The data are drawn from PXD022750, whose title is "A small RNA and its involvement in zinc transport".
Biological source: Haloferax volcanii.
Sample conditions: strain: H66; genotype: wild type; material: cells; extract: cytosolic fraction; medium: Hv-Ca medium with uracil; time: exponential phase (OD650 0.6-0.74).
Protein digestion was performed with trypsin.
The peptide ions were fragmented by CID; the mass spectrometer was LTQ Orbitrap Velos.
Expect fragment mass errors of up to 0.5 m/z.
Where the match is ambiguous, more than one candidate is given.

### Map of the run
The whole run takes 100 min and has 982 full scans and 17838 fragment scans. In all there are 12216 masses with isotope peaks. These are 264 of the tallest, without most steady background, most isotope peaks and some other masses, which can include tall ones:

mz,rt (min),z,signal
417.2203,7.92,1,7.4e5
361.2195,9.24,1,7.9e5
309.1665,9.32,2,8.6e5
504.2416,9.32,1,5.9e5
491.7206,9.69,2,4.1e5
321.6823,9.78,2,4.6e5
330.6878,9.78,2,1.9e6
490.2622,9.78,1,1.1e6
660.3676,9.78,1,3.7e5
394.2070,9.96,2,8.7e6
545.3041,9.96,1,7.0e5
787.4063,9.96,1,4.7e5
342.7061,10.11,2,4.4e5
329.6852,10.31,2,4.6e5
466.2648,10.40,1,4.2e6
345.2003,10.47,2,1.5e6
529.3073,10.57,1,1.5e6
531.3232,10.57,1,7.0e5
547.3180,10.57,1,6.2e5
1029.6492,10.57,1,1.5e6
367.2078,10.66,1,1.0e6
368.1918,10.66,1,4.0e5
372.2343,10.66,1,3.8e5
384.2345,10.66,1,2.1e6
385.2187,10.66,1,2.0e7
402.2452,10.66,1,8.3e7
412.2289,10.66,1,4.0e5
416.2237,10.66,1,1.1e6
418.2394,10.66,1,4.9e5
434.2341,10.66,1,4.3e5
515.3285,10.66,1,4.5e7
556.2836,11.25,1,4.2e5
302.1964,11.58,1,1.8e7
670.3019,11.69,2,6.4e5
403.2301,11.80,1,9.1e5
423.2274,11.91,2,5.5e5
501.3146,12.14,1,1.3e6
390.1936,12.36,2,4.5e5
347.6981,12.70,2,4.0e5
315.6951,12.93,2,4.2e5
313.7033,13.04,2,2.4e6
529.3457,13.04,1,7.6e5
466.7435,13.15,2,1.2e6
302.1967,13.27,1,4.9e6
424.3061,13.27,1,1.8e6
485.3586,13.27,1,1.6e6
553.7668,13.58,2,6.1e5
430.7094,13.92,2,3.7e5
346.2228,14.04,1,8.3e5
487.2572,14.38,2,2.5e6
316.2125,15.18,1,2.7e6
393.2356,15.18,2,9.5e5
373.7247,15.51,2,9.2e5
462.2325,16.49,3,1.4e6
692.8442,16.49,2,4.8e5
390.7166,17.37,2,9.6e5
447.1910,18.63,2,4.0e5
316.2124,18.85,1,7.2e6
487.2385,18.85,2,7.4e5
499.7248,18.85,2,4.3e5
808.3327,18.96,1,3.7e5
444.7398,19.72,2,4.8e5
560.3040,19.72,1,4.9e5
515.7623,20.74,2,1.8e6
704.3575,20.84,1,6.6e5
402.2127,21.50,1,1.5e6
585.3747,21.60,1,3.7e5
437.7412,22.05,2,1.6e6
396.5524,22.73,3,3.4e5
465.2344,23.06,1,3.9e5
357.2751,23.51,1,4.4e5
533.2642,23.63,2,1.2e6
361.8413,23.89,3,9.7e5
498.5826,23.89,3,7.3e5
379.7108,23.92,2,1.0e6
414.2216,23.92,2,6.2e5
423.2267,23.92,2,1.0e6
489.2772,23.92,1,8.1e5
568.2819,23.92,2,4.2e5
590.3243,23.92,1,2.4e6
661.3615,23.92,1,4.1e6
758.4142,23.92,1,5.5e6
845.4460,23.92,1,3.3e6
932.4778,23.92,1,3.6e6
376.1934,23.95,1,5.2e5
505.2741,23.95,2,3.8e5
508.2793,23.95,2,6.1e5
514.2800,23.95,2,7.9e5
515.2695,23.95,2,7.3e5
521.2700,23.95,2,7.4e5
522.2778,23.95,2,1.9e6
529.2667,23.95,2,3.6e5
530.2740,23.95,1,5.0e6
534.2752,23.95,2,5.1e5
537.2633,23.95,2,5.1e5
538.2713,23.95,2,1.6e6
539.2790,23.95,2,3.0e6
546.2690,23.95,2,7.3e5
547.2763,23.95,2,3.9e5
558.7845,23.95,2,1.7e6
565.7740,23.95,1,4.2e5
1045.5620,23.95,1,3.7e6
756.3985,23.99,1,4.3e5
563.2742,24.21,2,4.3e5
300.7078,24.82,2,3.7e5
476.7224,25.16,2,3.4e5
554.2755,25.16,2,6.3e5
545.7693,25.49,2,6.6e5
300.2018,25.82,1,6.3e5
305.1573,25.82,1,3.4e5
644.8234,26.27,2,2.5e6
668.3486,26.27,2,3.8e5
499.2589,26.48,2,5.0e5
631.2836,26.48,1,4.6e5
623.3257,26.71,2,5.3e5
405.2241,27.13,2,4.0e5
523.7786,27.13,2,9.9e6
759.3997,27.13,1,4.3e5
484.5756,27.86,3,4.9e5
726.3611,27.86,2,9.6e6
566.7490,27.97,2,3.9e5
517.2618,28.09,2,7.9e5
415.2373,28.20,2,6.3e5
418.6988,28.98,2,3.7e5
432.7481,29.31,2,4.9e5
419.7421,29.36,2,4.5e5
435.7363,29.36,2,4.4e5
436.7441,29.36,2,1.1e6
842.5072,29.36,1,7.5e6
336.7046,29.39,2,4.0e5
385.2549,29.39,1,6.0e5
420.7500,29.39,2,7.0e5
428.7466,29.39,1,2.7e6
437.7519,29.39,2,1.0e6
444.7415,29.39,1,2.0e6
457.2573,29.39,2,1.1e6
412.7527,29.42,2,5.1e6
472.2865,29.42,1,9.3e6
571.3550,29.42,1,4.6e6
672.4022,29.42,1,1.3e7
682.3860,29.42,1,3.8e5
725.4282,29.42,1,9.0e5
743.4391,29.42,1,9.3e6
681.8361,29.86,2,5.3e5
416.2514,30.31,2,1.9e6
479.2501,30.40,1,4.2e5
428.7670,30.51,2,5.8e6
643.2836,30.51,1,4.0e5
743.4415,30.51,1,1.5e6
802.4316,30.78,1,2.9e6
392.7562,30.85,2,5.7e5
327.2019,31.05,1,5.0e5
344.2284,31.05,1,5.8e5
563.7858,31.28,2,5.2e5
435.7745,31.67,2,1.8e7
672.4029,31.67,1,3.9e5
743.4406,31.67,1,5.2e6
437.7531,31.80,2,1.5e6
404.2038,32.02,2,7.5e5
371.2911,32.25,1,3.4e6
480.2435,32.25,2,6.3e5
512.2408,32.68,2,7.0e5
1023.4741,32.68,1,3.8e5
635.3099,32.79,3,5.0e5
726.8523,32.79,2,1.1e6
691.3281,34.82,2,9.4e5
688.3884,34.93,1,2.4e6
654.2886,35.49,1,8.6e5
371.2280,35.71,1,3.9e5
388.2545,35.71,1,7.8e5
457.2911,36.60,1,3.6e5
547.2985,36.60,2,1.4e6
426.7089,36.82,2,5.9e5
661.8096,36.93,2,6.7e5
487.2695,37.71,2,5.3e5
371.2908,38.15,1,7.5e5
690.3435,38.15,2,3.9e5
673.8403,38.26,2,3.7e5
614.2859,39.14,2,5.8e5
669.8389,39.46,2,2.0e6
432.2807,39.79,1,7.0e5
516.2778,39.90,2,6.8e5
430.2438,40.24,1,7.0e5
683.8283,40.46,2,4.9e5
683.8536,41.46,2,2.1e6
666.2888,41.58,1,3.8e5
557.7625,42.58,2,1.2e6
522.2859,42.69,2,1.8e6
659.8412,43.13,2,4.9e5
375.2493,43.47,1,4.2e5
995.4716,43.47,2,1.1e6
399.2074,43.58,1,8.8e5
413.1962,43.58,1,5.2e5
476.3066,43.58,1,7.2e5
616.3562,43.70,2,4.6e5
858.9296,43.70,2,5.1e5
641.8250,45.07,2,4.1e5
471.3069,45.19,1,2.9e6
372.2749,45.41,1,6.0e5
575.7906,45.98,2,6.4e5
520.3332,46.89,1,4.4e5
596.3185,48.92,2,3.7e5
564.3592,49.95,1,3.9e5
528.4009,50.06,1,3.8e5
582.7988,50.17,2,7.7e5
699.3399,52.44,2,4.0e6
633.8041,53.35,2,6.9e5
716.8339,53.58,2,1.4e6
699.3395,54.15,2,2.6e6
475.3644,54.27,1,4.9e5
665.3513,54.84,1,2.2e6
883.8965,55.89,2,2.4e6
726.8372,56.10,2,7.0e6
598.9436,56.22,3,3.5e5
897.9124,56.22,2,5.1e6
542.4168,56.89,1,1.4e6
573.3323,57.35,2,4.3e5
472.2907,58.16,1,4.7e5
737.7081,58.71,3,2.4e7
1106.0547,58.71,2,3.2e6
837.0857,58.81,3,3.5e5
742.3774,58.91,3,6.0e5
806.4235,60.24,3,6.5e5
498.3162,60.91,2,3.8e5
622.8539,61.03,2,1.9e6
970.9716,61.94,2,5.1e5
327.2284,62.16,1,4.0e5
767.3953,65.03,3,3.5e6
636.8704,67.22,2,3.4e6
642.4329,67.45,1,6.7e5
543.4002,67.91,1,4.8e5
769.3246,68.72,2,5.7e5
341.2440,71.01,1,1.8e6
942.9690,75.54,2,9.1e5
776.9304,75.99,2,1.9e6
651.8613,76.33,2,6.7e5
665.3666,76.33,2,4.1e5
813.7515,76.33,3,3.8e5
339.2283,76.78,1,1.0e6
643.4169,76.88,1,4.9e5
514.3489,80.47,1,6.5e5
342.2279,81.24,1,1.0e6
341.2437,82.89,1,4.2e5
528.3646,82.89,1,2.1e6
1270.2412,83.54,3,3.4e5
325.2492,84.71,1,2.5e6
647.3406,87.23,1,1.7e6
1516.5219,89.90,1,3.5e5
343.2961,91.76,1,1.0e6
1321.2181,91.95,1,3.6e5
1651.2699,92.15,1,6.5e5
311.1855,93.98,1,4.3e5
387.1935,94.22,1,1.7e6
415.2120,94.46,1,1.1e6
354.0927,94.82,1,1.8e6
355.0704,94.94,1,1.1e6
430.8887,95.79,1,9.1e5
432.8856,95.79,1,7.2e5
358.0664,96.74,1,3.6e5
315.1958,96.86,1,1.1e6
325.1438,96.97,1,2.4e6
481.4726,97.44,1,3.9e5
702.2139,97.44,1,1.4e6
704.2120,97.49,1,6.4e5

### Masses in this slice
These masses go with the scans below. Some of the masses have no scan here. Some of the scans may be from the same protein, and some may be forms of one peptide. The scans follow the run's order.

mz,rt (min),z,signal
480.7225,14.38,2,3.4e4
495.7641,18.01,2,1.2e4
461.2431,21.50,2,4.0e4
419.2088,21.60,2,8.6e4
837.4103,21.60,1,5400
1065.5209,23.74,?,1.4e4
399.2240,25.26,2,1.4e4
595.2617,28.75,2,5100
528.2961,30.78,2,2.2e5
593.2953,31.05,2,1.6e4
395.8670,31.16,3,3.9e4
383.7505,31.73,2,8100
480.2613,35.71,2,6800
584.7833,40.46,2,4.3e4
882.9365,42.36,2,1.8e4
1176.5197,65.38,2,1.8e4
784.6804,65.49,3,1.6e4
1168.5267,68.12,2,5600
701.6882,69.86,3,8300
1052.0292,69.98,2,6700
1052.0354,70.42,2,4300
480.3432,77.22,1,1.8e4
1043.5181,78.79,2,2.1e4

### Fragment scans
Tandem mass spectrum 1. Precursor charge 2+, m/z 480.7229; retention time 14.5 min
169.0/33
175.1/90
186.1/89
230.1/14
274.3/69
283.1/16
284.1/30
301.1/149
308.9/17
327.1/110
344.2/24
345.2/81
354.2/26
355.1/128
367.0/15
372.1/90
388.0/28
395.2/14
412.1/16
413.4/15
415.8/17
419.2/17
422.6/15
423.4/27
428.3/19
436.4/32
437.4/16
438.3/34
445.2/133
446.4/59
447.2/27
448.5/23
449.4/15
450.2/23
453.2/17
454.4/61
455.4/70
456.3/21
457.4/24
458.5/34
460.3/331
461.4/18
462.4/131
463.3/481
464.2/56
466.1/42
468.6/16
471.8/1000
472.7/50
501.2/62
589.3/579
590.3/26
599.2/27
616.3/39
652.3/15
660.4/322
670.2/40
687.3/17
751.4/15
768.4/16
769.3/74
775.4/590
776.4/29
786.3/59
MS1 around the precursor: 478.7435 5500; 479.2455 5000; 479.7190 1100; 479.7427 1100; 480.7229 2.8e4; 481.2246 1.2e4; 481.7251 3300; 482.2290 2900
Peptide call: ANDAEDAVR (high)
Ion assignments: 471.8: prec-H2O++ | 775.4: y7 | 589.3: y5 | 460.3: y4 | 660.4: y6 | 301.1: b3 | 445.2: y8++ | 355.1: b4-NH3 | 327.1: y3-H2O | 372.1: b4 | 175.1: y1 | 186.1: b2 | 345.2: y3 | 769.3: b8-NH3 | 274.3: y2 | 501.2: b5 | 786.3: b8 | 670.2: b7-NH3 | 616.3: b6 | 169.0: b2-NH3 | 284.1: b3-NH3 | 776.4: y7 M+1 | 599.2: b6-NH3 | 590.3: y5 M+1 | 354.2: b4-H2O | 461.4: y4 M+1 | 687.3: b7

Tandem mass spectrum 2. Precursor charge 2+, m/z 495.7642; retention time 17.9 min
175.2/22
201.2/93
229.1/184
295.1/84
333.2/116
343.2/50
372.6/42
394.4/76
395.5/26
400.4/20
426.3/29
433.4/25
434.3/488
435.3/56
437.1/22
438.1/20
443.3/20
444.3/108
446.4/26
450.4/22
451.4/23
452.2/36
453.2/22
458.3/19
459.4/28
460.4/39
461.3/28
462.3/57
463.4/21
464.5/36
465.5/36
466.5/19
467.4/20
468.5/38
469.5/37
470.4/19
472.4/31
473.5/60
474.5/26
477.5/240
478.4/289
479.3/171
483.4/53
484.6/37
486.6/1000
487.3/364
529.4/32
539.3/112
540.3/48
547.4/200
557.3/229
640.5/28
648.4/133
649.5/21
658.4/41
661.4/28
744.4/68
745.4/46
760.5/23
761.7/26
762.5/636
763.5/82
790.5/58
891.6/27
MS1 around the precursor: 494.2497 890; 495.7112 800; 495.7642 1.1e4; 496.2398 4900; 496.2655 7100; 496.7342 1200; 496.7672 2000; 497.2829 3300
Peptide call: VENTLTSAR (high)
Ion assignments: 486.6: prec-H2O++ | 762.5: y7 | 434.3: y4 | 557.3: b5 | 547.4: y5 | 229.1: b2 | 648.4: y6 | 333.2: y3 | 539.3: b5-H2O | 444.3: b4 | 201.2: a2 | 763.5: y7 M+1 | 744.4: y7-H2O | 435.3: y4 M+1 | 343.2: b3 | 658.4: b6 | 426.3: b4-H2O | 640.5: b6-H2O | 891.6: y8 | 175.2: y1 | 649.5: y6 M+1

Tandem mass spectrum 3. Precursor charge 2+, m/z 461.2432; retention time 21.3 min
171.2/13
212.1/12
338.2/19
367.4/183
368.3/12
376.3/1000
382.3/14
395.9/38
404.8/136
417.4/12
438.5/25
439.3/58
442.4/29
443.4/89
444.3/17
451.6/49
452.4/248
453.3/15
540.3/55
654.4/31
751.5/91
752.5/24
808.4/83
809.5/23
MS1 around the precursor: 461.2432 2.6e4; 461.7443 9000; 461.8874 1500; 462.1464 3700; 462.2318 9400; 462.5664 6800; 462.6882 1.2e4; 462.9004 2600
Peptide call: LGPNTTYR (high)
Ion assignments: 376.3: y6++ | 452.4: prec-H2O++ | 367.4: y6-H2O++ | 404.8: y7++ | 751.5: y6 | 808.4: y7 | 439.3: y3 | 540.3: y4 | 395.9: y7-H2O++ | 654.4: y5 | 752.5: y6 M+1 | 809.5: y7 M+1 | 338.2: y2 | 382.3: b4 | 171.2: b2

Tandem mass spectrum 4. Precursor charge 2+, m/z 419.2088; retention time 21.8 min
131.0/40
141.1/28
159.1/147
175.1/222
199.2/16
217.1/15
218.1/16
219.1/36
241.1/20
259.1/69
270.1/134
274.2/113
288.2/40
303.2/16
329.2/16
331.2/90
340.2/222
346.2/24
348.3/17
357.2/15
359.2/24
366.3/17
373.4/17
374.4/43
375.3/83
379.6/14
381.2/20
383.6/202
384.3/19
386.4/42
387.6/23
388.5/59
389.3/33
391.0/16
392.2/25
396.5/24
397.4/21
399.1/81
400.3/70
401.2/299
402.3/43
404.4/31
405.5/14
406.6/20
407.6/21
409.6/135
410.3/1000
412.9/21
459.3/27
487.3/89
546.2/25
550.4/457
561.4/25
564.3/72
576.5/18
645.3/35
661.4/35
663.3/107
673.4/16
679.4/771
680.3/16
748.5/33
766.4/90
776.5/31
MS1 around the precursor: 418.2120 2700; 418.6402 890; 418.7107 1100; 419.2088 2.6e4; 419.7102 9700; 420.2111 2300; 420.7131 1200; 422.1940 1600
Peptide call: ASEEFVR (fairly high)
Ion assignments: 410.3: prec-H2O++ | 679.4: y5 | 550.4: y4 | 340.2: y5++ | 175.1: y1 | 383.6: y6++ | 159.1: b2 | 270.1: b3-H2O | 274.2: y2 | 663.3: b6 | 331.2: y5-H2O++ | 766.4: y6 | 399.1: b4-H2O | 564.3: b5 | 131.0: a2 | 288.2: b3 | 645.3: b6-H2O | 661.4: y5-H2O | 748.5: y6-H2O | 141.1: b2-H2O | 546.2: b5-H2O | 680.3: y5 M+1

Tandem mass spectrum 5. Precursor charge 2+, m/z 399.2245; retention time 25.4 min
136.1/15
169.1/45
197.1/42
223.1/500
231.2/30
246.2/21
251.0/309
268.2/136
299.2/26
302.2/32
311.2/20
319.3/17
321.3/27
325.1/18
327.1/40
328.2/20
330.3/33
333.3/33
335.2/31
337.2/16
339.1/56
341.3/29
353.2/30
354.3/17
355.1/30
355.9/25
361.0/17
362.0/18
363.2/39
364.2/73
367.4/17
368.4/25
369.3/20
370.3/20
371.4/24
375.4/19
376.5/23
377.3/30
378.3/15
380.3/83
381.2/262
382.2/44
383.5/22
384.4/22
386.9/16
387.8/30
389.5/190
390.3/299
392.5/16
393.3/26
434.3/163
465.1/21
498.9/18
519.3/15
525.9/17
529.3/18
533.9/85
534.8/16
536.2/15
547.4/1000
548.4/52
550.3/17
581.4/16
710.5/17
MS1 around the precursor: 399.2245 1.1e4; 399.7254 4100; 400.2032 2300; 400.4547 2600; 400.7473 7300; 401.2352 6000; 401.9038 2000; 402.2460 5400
Peptide call: SYLTSVK (high)
Ion assignments: 547.4: y5 | 223.1: a2 | 251.0: b2 | 390.3: prec-H2O++ | 434.3: y4 | 364.2: b3 | 548.4: y5 M+1 | 333.3: y3 | 246.2: y2

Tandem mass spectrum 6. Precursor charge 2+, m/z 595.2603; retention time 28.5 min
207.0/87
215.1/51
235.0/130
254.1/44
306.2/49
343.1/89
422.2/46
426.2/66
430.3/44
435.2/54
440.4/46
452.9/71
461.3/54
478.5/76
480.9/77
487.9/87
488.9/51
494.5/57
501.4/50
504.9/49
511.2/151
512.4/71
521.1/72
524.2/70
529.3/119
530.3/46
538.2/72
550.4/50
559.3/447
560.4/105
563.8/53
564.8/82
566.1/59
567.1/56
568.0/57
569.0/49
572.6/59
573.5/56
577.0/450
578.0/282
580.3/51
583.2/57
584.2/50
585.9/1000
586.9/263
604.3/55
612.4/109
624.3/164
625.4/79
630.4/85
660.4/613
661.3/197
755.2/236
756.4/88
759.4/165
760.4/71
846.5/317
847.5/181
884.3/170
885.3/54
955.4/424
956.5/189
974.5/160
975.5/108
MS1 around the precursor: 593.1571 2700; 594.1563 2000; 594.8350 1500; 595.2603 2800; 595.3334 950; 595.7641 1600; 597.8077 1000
Peptide call: YAAEMYENAK (fairly high)
Ion assignments: 585.9: prec-H2O++ | 955.4: y8 | 755.2: y6 | 956.5: y8 M+1 | 884.3: y7 | 624.3: y5 | 235.0: b2 | 756.4: y6 M+1 | 207.0: a2 | 625.4: y5 M+1 | 435.2: b4 | 885.3: y7 M+1 | 306.2: b3

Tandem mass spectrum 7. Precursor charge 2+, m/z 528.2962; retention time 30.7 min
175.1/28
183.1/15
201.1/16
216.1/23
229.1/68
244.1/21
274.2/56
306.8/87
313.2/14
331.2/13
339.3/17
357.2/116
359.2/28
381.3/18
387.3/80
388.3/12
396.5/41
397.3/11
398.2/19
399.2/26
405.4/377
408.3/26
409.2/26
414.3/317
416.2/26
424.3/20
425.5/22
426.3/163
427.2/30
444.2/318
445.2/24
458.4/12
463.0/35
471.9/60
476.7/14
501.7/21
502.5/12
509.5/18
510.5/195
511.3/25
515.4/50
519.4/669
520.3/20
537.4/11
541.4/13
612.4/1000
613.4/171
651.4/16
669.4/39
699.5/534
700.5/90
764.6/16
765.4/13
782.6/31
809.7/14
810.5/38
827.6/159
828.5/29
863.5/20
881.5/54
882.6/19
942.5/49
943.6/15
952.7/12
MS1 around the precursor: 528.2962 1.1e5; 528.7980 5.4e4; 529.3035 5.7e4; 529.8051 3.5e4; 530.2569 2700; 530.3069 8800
Peptide call: LDQSPGALVR (high)
Ion assignments: 612.4: y6 | 519.4: prec-H2O++ | 699.5: y7 | 405.4: y8-H2O++ | 444.2: b4 | 414.3: y8++ | 613.4: y6 M+1 | 426.3: b4-H2O | 827.6: y8 | 357.2: b3 | 700.5: y7 M+1 | 306.8: y6++ | 387.3: y3 | 229.1: b2 | 471.9: y9++ | 274.2: y2 | 881.5: b9 | 515.4: y5 | 942.5: y9 | 669.4: b7 | 810.5: y8-NH3 | 782.6: b8 | 828.5: y8 M+1 | 175.1: y1 | 416.2: a4 | 445.2: b4 M+1 | 882.6: b9 M+1 | 943.6: y9 M+1 | 541.4: b5 | 388.3: y3 M+1

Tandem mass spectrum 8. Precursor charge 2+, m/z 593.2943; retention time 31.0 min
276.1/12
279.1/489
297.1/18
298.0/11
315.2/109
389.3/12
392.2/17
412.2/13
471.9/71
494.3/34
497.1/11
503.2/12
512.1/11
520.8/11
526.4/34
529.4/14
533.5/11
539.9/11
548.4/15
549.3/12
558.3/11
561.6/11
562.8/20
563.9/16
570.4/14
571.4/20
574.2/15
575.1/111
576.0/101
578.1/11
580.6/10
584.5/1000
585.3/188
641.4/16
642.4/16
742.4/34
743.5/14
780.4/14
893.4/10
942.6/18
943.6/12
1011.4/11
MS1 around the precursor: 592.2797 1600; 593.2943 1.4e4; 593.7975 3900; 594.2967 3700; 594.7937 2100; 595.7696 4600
Peptide call: QDSITDHLTR (high)
Ion assignments: 584.5: prec-H2O++ | 585.3: prec-NH3++ | 471.9: y8++ | 742.4: y6 | 526.4: y4 | 743.5: y6 M+1

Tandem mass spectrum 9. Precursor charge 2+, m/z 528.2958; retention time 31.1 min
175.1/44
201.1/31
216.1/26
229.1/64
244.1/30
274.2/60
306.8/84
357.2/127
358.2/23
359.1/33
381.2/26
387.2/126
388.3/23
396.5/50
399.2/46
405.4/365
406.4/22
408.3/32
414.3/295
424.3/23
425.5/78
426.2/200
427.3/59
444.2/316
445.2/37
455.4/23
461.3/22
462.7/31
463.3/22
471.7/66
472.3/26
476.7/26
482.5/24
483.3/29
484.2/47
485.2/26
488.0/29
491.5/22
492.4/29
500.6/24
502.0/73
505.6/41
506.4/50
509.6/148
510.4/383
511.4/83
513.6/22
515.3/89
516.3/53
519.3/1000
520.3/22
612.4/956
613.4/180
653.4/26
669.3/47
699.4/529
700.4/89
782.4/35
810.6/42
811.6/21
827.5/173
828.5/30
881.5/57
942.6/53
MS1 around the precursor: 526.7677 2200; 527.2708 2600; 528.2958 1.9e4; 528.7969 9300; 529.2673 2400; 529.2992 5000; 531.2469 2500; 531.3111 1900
Same precursor as scan 7 and at about the same time. Shared peaks include scan 7's y3, y5, y6, y6++, y7, y8, y8++ and y9.
Peptide call: LDQSPGALVR (high)
Ion assignments: 519.3: prec-H2O++ | 612.4: y6 | 699.4: y7 | 405.4: y8-H2O++ | 444.2: b4 | 414.3: y8++ | 426.2: b4-H2O | 613.4: y6 M+1 | 827.5: y8 | 357.2: b3 | 387.2: y3 | 700.4: y7 M+1 | 515.3: y5 | 306.8: y6++ | 229.1: b2 | 274.2: y2 | 881.5: b9 | 942.6: y9 | 669.3: b7 | 175.1: y1 | 810.6: y8-NH3 | 445.2: b4 M+1 | 782.4: b8 | 201.1: a2 | 828.5: y8 M+1 | 358.2: b3 M+1 | 388.3: y3 M+1 | 811.6: y8-NH3 M+1

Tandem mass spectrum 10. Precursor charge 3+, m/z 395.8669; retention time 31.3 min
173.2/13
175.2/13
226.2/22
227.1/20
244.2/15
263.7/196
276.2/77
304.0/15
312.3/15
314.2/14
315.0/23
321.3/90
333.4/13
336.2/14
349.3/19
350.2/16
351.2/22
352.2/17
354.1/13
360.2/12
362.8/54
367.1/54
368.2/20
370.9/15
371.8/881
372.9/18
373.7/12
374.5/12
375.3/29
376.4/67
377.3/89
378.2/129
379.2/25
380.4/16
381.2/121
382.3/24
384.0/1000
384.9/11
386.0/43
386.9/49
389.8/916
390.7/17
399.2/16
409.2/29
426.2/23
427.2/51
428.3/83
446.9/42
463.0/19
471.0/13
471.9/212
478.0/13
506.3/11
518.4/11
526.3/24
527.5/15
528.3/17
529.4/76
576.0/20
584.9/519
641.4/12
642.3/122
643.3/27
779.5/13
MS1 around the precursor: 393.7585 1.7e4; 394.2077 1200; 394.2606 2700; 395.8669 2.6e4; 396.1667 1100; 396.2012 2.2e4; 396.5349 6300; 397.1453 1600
Peptide call: QDSITDHLTR (high)
Ion assignments: 389.8: prec-H2O+++ | 371.8: y6++ | 471.9: y8++ | 263.7: y4++ | 642.3: b6-H2O | 321.3: y5++ | 428.3: y7++ | 276.2: y2 | 529.4: y9++ | 427.2: b4-NH3 | 643.3: b6-H2O M+1 | 526.3: y4 | 426.2: b4-H2O | 226.2: b2-H2O

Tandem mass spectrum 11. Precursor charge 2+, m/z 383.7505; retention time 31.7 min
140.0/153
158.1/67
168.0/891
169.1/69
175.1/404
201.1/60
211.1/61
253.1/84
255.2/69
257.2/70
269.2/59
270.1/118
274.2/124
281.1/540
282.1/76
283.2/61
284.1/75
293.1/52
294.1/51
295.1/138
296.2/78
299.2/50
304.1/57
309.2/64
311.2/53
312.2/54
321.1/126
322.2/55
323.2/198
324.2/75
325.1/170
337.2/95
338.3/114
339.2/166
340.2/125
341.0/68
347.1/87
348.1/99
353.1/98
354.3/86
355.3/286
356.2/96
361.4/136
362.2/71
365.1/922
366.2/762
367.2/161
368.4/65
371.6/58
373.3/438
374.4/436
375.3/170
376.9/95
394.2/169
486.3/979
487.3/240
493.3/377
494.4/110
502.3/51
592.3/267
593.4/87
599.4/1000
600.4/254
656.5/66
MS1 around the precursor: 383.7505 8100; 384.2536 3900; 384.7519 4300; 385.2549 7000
Peptide call: unknown

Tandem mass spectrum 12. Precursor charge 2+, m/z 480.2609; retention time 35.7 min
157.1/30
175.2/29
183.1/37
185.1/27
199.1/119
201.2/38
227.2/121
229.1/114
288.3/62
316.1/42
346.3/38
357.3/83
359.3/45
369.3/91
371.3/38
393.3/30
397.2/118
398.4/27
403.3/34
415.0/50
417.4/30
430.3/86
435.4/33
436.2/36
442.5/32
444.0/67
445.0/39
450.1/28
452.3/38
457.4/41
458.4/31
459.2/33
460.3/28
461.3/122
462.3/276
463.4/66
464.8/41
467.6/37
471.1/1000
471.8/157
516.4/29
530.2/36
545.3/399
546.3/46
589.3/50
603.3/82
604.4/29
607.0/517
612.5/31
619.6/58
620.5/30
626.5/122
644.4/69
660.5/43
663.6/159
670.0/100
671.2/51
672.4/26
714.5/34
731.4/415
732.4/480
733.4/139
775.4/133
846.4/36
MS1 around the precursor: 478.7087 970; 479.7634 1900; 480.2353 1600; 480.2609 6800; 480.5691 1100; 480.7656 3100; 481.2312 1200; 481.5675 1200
Peptide call: LDSVDAALR (high)
Ion assignments: 471.1: prec-H2O++ | 731.4: y7 | 545.3: y5 | 397.2: b4-H2O | 229.1: b2 | 430.3: y4 | 357.3: y7-H2O++ | 644.4: y6 | 546.3: y5 M+1 | 359.3: y3 | 316.1: b3 | 201.2: a2 | 530.2: b5 | 846.4: y8 | 714.5: y7-NH3 | 157.1: y1-H2O | 175.2: y1

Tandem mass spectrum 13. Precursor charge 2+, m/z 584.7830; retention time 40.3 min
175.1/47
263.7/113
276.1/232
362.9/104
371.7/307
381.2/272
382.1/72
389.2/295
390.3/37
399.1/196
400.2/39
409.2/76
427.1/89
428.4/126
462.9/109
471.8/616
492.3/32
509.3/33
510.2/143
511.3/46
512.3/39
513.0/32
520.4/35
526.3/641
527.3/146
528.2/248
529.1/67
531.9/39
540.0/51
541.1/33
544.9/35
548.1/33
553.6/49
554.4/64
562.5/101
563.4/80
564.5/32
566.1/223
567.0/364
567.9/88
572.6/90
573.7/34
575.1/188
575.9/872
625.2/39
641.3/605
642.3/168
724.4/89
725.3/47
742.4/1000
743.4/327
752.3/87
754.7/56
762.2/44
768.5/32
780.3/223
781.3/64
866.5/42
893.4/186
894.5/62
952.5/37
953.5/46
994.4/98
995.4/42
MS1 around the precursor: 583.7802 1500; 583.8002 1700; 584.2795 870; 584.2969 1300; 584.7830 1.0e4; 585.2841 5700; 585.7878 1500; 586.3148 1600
Against scan 8, this peptide measures about 17.02 Da lighter. Shared peaks include scan 8's y4, y6 and y8++.
Peptide call: [Gln->pyro-Glu]-QDSITDHLTR (high)
Ion assignments: 742.4: y6 | 575.9: prec-H2O++ | 526.3: y4 | 471.8: y8++ | 641.3: y5 | 743.4: y6 M+1 | 371.7: y6++ | 389.2: y3 | 528.2: b5 | 276.1: y2 | 780.3: b7 | 399.1: a4 | 893.4: b8 | 642.3: y5 M+1 | 527.3: y4 M+1 | 510.2: b5-H2O | 428.4: y7++ | 462.9: y8-H2O++ | 994.4: b9 | 427.1: b4 | 724.4: y6-H2O | 752.3: a7 | 409.2: b4-H2O | 529.1: b5 M+1 | 781.3: b7 M+1 | 894.5: b8 M+1 | 175.1: y1 | 762.2: b7-H2O | 995.4: b9 M+1 | 625.2: b6-H2O | 390.3: y3 M+1 | 509.3: y4-NH3

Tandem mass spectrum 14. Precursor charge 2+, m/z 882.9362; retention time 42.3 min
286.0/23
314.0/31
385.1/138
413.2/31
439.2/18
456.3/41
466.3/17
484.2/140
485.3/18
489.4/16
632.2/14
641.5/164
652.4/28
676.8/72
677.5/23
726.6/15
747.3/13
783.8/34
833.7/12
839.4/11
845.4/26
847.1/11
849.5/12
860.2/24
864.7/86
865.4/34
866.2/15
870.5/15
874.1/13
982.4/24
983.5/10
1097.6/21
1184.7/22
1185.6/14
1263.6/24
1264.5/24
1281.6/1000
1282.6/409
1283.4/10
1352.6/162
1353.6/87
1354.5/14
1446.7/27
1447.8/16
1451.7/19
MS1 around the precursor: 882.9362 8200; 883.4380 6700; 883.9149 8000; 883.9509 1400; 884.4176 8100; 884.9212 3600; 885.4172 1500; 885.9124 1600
Peptide call: VVDVAPSDSNEYGLTAK (high)
Ion assignments: 1281.6: y12 | 1282.6: y12 M+1 | 641.5: y12++ | 1352.6: y13 | 484.2: b5 | 385.1: a4 | 1353.6: y13 M+1 | 676.8: y13++ | 456.3: a5 | 783.8: y15++ | 314.0: b3 | 413.2: b4 | 652.4: y6 | 1446.7: b14 | 1263.6: y12-H2O | 982.4: y9 | 286.0: a3 | 1184.7: y11 | 1097.6: y10 | 485.3: b5 M+1 | 1447.8: b14 M+1 | 1185.6: y11 M+1 | 983.5: y9 M+1

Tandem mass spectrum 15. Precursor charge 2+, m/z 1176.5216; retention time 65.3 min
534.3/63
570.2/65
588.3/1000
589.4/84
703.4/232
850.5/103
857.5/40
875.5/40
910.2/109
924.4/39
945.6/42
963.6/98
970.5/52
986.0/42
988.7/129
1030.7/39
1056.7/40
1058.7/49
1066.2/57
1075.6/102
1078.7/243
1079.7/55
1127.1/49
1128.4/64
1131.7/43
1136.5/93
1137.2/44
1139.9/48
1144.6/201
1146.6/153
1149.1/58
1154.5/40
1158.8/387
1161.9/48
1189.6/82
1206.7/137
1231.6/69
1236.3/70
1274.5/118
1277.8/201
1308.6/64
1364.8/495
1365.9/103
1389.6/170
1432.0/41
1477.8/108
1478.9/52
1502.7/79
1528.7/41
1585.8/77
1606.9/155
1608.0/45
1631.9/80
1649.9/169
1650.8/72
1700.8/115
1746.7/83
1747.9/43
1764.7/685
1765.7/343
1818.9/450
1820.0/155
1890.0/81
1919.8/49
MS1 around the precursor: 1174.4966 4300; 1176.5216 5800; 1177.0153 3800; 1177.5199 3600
Peptide call: M[Oxidation]GEEAPDELSAQDLFDPGTTGR (high)
Ion assignments: 588.3: y6 | 1764.7: b16 | 1364.8: y13 | 1818.9: y17 | 1765.7: b16 M+1 | 1078.7: y10 | 703.4: y7 | 1277.8: y12 | 1389.6: b13 | 1649.9: b15 | 1606.9: y15 | 1820.0: y17 M+1 | 1146.6: b11 | 1206.7: y11 | 988.7: b9 | 1274.5: b12 | 910.2: y17++ | 1477.8: y14 | 850.5: y8 | 1365.9: y13 M+1 | 1075.6: b10 | 963.6: y9 | 589.4: y6 M+1 | 1746.7: b16-H2O | 1189.6: y11-NH3 | 1890.0: y18 | 1631.9: b15-H2O | 1502.7: b14 | 1650.8: b15 M+1 | 1128.4: b11-H2O | 534.3: b5 | 1079.7: y10 M+1 | 1478.9: y14 M+1 | 970.5: b9-H2O | 1608.0: y15 M+1 | 875.5: b8 | 857.5: b8-H2O

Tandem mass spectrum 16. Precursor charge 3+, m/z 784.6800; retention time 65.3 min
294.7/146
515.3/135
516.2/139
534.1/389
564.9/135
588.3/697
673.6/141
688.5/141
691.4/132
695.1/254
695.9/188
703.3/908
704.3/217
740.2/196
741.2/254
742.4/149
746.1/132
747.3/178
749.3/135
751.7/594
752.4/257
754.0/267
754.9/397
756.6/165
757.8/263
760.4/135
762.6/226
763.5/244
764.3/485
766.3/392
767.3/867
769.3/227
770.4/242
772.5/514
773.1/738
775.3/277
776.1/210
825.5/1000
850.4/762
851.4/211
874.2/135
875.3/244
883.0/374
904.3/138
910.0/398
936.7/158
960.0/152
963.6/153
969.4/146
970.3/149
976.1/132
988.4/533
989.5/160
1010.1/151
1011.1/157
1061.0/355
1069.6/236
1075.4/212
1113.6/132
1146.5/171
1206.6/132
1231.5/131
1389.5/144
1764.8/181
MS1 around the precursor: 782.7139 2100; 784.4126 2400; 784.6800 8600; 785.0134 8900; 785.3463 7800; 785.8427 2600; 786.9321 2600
Same neutral mass as scan 15, in a different charge state and at about the same time. Shared peaks include scan 15's b13, b16, y6, y7, y8, y9, y11 and y17++.
Peptide call: M[Oxidation]GEEAPDELSAQDLFDPGTTGR (high)
Ion assignments: 825.5: b15++ | 703.3: y7 | 850.4: y8 | 588.3: y6 | 751.7: b14++ | 988.4: b9 | 910.0: y17++ | 534.1: b5 | 883.0: b16++ | 1061.0: b20++ | 695.1: b13++ | 875.3: b8 | 704.3: y7 M+1 | 1075.4: b10 | 851.4: y8 M+1 | 1764.8: b16 | 1146.5: b11 | 989.5: b9 M+1 | 963.6: y9 | 960.0: b18++ | 1010.1: y19++ | 970.3: b9-H2O | 294.7: y6++ | 1389.5: b13 | 516.2: b5-H2O | 564.9: b11-H2O++ | 746.1: b7 | 1206.6: y11

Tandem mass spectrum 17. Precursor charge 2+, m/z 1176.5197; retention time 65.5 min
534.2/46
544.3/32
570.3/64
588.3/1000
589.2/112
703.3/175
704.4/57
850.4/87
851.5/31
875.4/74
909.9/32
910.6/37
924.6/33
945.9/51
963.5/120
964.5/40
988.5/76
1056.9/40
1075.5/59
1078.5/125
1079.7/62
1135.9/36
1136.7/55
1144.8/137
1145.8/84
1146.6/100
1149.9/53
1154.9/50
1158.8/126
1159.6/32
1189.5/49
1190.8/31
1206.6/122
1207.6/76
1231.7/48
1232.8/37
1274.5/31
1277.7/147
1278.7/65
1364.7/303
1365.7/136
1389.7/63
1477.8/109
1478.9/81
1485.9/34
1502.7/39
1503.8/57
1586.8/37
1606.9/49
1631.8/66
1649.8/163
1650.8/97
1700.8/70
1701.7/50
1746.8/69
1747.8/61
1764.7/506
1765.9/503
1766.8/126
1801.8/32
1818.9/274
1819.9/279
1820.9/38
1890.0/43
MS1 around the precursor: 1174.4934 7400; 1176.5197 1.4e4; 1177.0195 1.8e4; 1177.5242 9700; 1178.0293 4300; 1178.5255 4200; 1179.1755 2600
Same precursor as scan 15 and at about the same time. The peaks in common include scan 15's y11, y12, y13, y14, y15, y17, y17++ and y18.
Peptide call: M[Oxidation]GEEAPDELSAQDLFDPGTTGR (high)
Ion assignments: 588.3: y6 | 1764.7: b16 | 1765.9: b16 M+1 | 1364.7: y13 | 1819.9: y17 M+1 | 1818.9: y17 | 703.3: y7 | 1649.8: b15 | 1277.7: y12 | 1365.7: y13 M+1 | 1078.5: y10 | 1206.6: y11 | 963.5: y9 | 589.2: y6 M+1 | 1477.8: y14 | 1146.6: b11 | 1650.8: b15 M+1 | 850.4: y8 | 1478.9: y14 M+1 | 1207.6: y11 M+1 | 988.5: b9 | 875.4: b8 | 1746.8: b16-H2O | 1631.8: b15-H2O | 1278.7: y12 M+1 | 570.3: y6-H2O | 1389.7: b13 | 1079.7: y10 M+1 | 1075.5: b10 | 704.4: y7 M+1 | 1189.5: y11-NH3 | 1606.9: y15 | 534.2: b5 | 1890.0: y18 | 964.5: y9 M+1 | 1502.7: b14 | 909.9: y17++ | 1801.8: y17-NH3 | 1274.5: b12 | 851.5: y8 M+1

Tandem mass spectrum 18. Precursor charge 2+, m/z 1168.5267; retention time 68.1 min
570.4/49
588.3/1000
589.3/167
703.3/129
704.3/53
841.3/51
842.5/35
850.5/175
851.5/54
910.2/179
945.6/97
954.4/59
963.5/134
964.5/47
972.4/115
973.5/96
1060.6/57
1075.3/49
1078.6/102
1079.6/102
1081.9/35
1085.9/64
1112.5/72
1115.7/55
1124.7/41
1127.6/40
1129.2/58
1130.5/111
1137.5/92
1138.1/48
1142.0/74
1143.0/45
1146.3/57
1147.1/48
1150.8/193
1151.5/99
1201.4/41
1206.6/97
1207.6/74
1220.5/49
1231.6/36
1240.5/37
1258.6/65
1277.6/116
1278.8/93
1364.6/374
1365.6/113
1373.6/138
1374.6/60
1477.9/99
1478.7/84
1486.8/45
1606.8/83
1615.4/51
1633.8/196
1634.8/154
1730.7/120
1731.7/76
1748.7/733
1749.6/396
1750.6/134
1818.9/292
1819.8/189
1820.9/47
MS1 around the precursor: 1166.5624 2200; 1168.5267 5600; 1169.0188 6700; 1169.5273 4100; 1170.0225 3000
Against scan 16, the neutral mass is about 15.98 Da lighter. Recurring here: scan 16's y6, y7, y8, y9, y11 and y17++. Shifted by that mass: scan 16's b9 to 972.4, b11 to 1130.5, b13 to 1373.6, b16 to 1748.7.
Peptide call: MGEEAPDELSAQDLFDPGTTGR (fairly high)
Ion assignments: 588.3: y6 | 1748.7: b16 | 1749.6: b16 M+1 | 1364.6: y13 | 1818.9: y17 | 1633.8: b15 | 1819.8: y17 M+1 | 910.2: y17++ | 850.5: y8 | 589.3: y6 M+1 | 1634.8: b15 M+1 | 1373.6: b13 | 963.5: y9 | 703.3: y7 | 1730.7: b16-H2O | 1277.6: y12 | 972.4: b9 | 1365.6: y13 M+1 | 1130.5: b11 | 1078.6: y10 | 1477.9: y14 | 945.6: y18++ | 1206.6: y11 | 1278.8: y12 M+1 | 1478.7: y14 M+1 | 1606.8: y15 | 1207.6: y11 M+1 | 1112.5: b11-H2O | 1258.6: b12 | 1374.6: b13 M+1 | 954.4: b9-H2O | 1060.6: y10-H2O | 851.5: y8 M+1 | 704.3: y7 M+1 | 841.3: b8-H2O | 570.4: y6-H2O | 964.5: y9 M+1 | 1486.8: b14 | 1240.5: b12-H2O

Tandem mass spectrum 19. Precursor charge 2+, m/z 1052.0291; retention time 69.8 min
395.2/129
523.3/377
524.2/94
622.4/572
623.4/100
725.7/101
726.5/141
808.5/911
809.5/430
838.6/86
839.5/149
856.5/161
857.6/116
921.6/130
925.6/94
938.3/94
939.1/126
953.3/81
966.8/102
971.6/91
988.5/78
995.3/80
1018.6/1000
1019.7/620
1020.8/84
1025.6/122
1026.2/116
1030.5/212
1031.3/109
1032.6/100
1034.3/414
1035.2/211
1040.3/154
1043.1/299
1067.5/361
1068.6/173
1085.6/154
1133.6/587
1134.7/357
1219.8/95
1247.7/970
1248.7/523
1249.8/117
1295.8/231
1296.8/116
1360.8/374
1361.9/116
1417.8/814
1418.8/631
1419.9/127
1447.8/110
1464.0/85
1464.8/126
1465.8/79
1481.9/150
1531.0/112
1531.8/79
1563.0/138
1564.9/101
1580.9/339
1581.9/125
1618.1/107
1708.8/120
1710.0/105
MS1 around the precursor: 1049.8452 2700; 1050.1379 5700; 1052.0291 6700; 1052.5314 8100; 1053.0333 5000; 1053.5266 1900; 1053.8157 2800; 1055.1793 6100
Peptide call: QVEESLGLNDPIWVQYGR (high)
Ion assignments: 1018.6: y8 | 1247.7: y10 | 808.5: y6 | 1417.8: y12 | 1418.8: y12 M+1 | 1019.7: y8 M+1 | 1133.6: y9 | 622.4: y5 | 1248.7: y10 M+1 | 809.5: y6 M+1 | 523.3: y4 | 1360.8: y11 | 1067.5: b10-H2O | 1134.7: y9 M+1 | 1580.9: b14 | 1043.1: prec-H2O++ | 1295.8: b12 | 1068.6: b10-H2O M+1 | 856.5: b8 | 1085.6: b10 | 1481.9: b13 | 839.5: b8-NH3 | 726.5: b7-NH3 | 921.6: y7 | 395.2: y3 | 1464.8: b13-NH3 | 1581.9: b14 M+1 | 1708.8: b15 | 1296.8: b12 M+1 | 1361.9: y11 M+1 | 1531.0: y13 | 1618.1: y14 | 1710.0: b15 M+1 | 623.4: y5 M+1 | 524.2: y4 M+1 | 838.6: b8-H2O | 1465.8: b13-NH3 M+1 | 1531.8: y13 M+1

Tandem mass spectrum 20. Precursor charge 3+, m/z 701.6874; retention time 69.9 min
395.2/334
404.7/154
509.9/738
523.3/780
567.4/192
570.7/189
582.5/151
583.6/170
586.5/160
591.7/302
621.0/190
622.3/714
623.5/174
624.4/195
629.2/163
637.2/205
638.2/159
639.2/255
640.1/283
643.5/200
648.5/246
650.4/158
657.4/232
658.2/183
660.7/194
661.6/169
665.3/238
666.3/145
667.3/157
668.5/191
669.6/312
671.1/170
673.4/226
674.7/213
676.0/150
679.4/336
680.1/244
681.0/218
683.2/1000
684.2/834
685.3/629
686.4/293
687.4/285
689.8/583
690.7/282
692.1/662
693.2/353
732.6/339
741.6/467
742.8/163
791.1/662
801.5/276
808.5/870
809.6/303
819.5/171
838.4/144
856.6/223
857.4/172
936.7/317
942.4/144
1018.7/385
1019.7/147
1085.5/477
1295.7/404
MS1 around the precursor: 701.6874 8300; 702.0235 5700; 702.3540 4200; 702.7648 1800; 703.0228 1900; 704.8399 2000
Same neutral mass as scan 19, in a different charge state and at about the same time. Recurring here: scan 19's b8, b10, b12, y3, y4, y5, y6 and y8.
Peptide call: QVEESLGLNDPIWVQYGR (high)
Ion assignments: 808.5: y6 | 523.3: y4 | 509.9: y8++ | 622.3: y5 | 791.1: b14++ | 1085.5: b10 | 741.6: b13++ | 1295.7: b12 | 1018.7: y8 | 732.6: b13-H2O++ | 395.2: y3 | 936.7: b16++ | 591.7: b11++ | 648.5: b12++ | 856.6: b8 | 624.4: y10++ | 567.4: y9++ | 623.5: y5 M+1 | 404.7: y6++ | 1019.7: y8 M+1 | 838.4: b8-H2O

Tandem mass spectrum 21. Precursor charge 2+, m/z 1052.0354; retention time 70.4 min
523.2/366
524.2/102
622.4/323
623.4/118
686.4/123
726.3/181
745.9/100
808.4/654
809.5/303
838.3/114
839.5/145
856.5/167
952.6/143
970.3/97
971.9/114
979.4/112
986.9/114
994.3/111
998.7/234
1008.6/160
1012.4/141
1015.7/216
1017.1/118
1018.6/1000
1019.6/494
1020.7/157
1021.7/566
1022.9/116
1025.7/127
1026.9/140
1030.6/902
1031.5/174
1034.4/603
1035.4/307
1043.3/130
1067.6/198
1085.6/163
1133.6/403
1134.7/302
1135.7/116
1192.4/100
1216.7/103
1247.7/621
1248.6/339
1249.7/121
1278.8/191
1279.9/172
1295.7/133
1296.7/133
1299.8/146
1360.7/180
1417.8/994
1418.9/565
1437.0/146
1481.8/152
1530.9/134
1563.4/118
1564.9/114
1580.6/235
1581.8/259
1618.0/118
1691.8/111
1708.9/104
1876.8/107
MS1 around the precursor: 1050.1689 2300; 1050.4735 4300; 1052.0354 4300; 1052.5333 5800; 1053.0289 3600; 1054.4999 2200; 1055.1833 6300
Same precursor as scan 19. Recurring here: scan 19's y5, y6, y8, y9, y10, y11, y12 and y13.
Peptide call: QVEESLGLNDPIWVQYGR (fairly high)
Ion assignments: 1018.6: y8 | 1417.8: y12 | 808.4: y6 | 1247.7: y10 | 1418.9: y12 M+1 | 1019.6: y8 M+1 | 1133.6: y9 | 523.2: y4 | 1248.6: y10 M+1 | 622.4: y5 | 809.5: y6 M+1 | 1134.7: y9 M+1 | 1067.6: b10-H2O | 1278.8: b12-NH3 | 726.3: b7-NH3 | 1360.7: y11 | 1279.9: b12-NH3 M+1 | 856.5: b8 | 1085.6: b10 | 1481.8: b13 | 839.5: b8-NH3 | 952.6: b9-H2O | 1530.9: y13 | 1295.7: b12 | 1296.7: b12 M+1 | 1043.3: prec-H2O++ | 686.4: b6 | 623.4: y5 M+1 | 1691.8: b15-NH3 | 1708.9: b15 | 524.2: y4 M+1

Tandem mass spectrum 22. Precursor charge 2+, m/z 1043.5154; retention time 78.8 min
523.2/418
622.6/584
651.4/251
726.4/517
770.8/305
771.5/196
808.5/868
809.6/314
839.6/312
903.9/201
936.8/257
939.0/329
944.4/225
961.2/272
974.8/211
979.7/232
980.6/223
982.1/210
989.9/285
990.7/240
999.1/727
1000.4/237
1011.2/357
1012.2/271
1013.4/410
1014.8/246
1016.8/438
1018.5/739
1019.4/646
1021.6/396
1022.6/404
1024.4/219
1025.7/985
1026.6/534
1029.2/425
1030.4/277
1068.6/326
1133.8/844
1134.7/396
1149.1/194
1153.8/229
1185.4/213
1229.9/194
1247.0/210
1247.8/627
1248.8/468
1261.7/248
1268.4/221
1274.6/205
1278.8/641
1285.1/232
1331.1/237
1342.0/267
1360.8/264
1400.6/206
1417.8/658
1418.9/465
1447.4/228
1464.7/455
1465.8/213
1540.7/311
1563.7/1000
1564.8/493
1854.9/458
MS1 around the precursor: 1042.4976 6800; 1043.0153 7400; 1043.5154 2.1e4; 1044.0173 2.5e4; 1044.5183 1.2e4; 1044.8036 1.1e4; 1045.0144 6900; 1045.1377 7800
Against scan 20, the neutral mass is about 17.02 Da lighter. Shared peaks include that scan's y4, y5, y6 and y8. Moved by the same mass: that scan's b8 to 839.6, b10 to 1068.6, b12 to 1278.8.
Peptide call: [Gln->pyro-Glu]-QVEESLGLNDPIWVQYGR (high)
Ion assignments: 1563.7: b14 | 808.5: y6 | 1133.8: y9 | 1018.5: y8 | 1417.8: y12 | 1278.8: b12 | 1247.8: y10 | 622.6: y5 | 726.4: b7 | 1564.8: b14 M+1 | 1248.8: y10 M+1 | 1418.9: y12 M+1 | 1854.9: b16 | 1464.7: b13 | 523.2: y4 | 1134.7: y9 M+1 | 1068.6: b10 | 809.6: y6 M+1 | 839.6: b8 | 1360.8: y11 | 651.4: b6-H2O | 1261.7: b12-NH3 | 1465.8: b13 M+1

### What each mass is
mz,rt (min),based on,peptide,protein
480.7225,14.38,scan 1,ANDAEDAVR,ptfC
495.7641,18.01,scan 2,VENTLTSAR,DNA-binding protein (A0A6C0UY04)
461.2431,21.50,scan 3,LGPNTTYR,Phosphate transporter (A0A8T5CN14)
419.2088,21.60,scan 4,ASEEFVR,ABC transporter permease (A0A8T5C1P4)
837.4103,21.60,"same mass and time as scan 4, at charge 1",ASEEFVR,ABC transporter permease (A0A8T5C1P4)
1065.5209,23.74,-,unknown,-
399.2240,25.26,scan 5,SYLTSVK,ptfC
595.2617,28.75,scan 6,YAAEMYENAK,ptfC
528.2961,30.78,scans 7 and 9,LDQSPGALVR,Phosphate transporter (A0A8T5CN14)
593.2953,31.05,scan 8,QDSITDHLTR,ABC transporter permease (A0A8T5C1P4)
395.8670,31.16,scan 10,QDSITDHLTR,ABC transporter permease (A0A8T5C1P4)
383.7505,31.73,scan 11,unknown,-
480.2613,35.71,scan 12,LDSVDAALR,DNA-binding protein (A0A6C0UY04)
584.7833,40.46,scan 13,[Gln->pyro-Glu]-QDSITDHLTR,ABC transporter permease (A0A8T5C1P4)
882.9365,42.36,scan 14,VVDVAPSDSNEYGLTAK,DNA-binding protein (A0A6C0UY04)
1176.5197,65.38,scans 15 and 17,M[Oxidation]GEEAPDELSAQDLFDPGTTGR,Phosphate transporter (A0A8T5CN14)
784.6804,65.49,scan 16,M[Oxidation]GEEAPDELSAQDLFDPGTTGR,Phosphate transporter (A0A8T5CN14)
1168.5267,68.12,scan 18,MGEEAPDELSAQDLFDPGTTGR,Phosphate transporter (A0A8T5CN14)
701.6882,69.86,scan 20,QVEESLGLNDPIWVQYGR,ABC transporter permease (A0A8T5C1P4)
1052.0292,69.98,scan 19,QVEESLGLNDPIWVQYGR,ABC transporter permease (A0A8T5C1P4)
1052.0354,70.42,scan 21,QVEESLGLNDPIWVQYGR,ABC transporter permease (A0A8T5C1P4)
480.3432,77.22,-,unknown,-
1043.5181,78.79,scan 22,[Gln->pyro-Glu]-QVEESLGLNDPIWVQYGR,ABC transporter permease (A0A8T5C1P4)

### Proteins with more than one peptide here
- Scans 1, 5 and 6: 3 peptides of PTS system fructose-specific EIIC component (ptfC, D4GYE5). These scans cover residues 2-17 and 267-276 of its 375 residues.
- Scans 2, 12 and 14: 3 peptides of DNA-binding protein (G3A49_06450, A0A6C0UY04). These scans cover residues 30-38, 52-60 and 142-158 of its 217 residues.
- Scans 3, 7, 9, 15, 16, 17 and 18: 3 peptides of Phosphate transporter (JK351_06635, A0A8T5CN14). These scans cover residues 149-158, 170-177 and 327-348 of its 373 residues.
- Scans 4, 8, 10, 13, 19, 20, 21 and 22: 3 peptides of ABC transporter permease (JK351_11675, A0A8T5C1P4). These scans cover residues 45-69 and 128-137 of its 339 residues.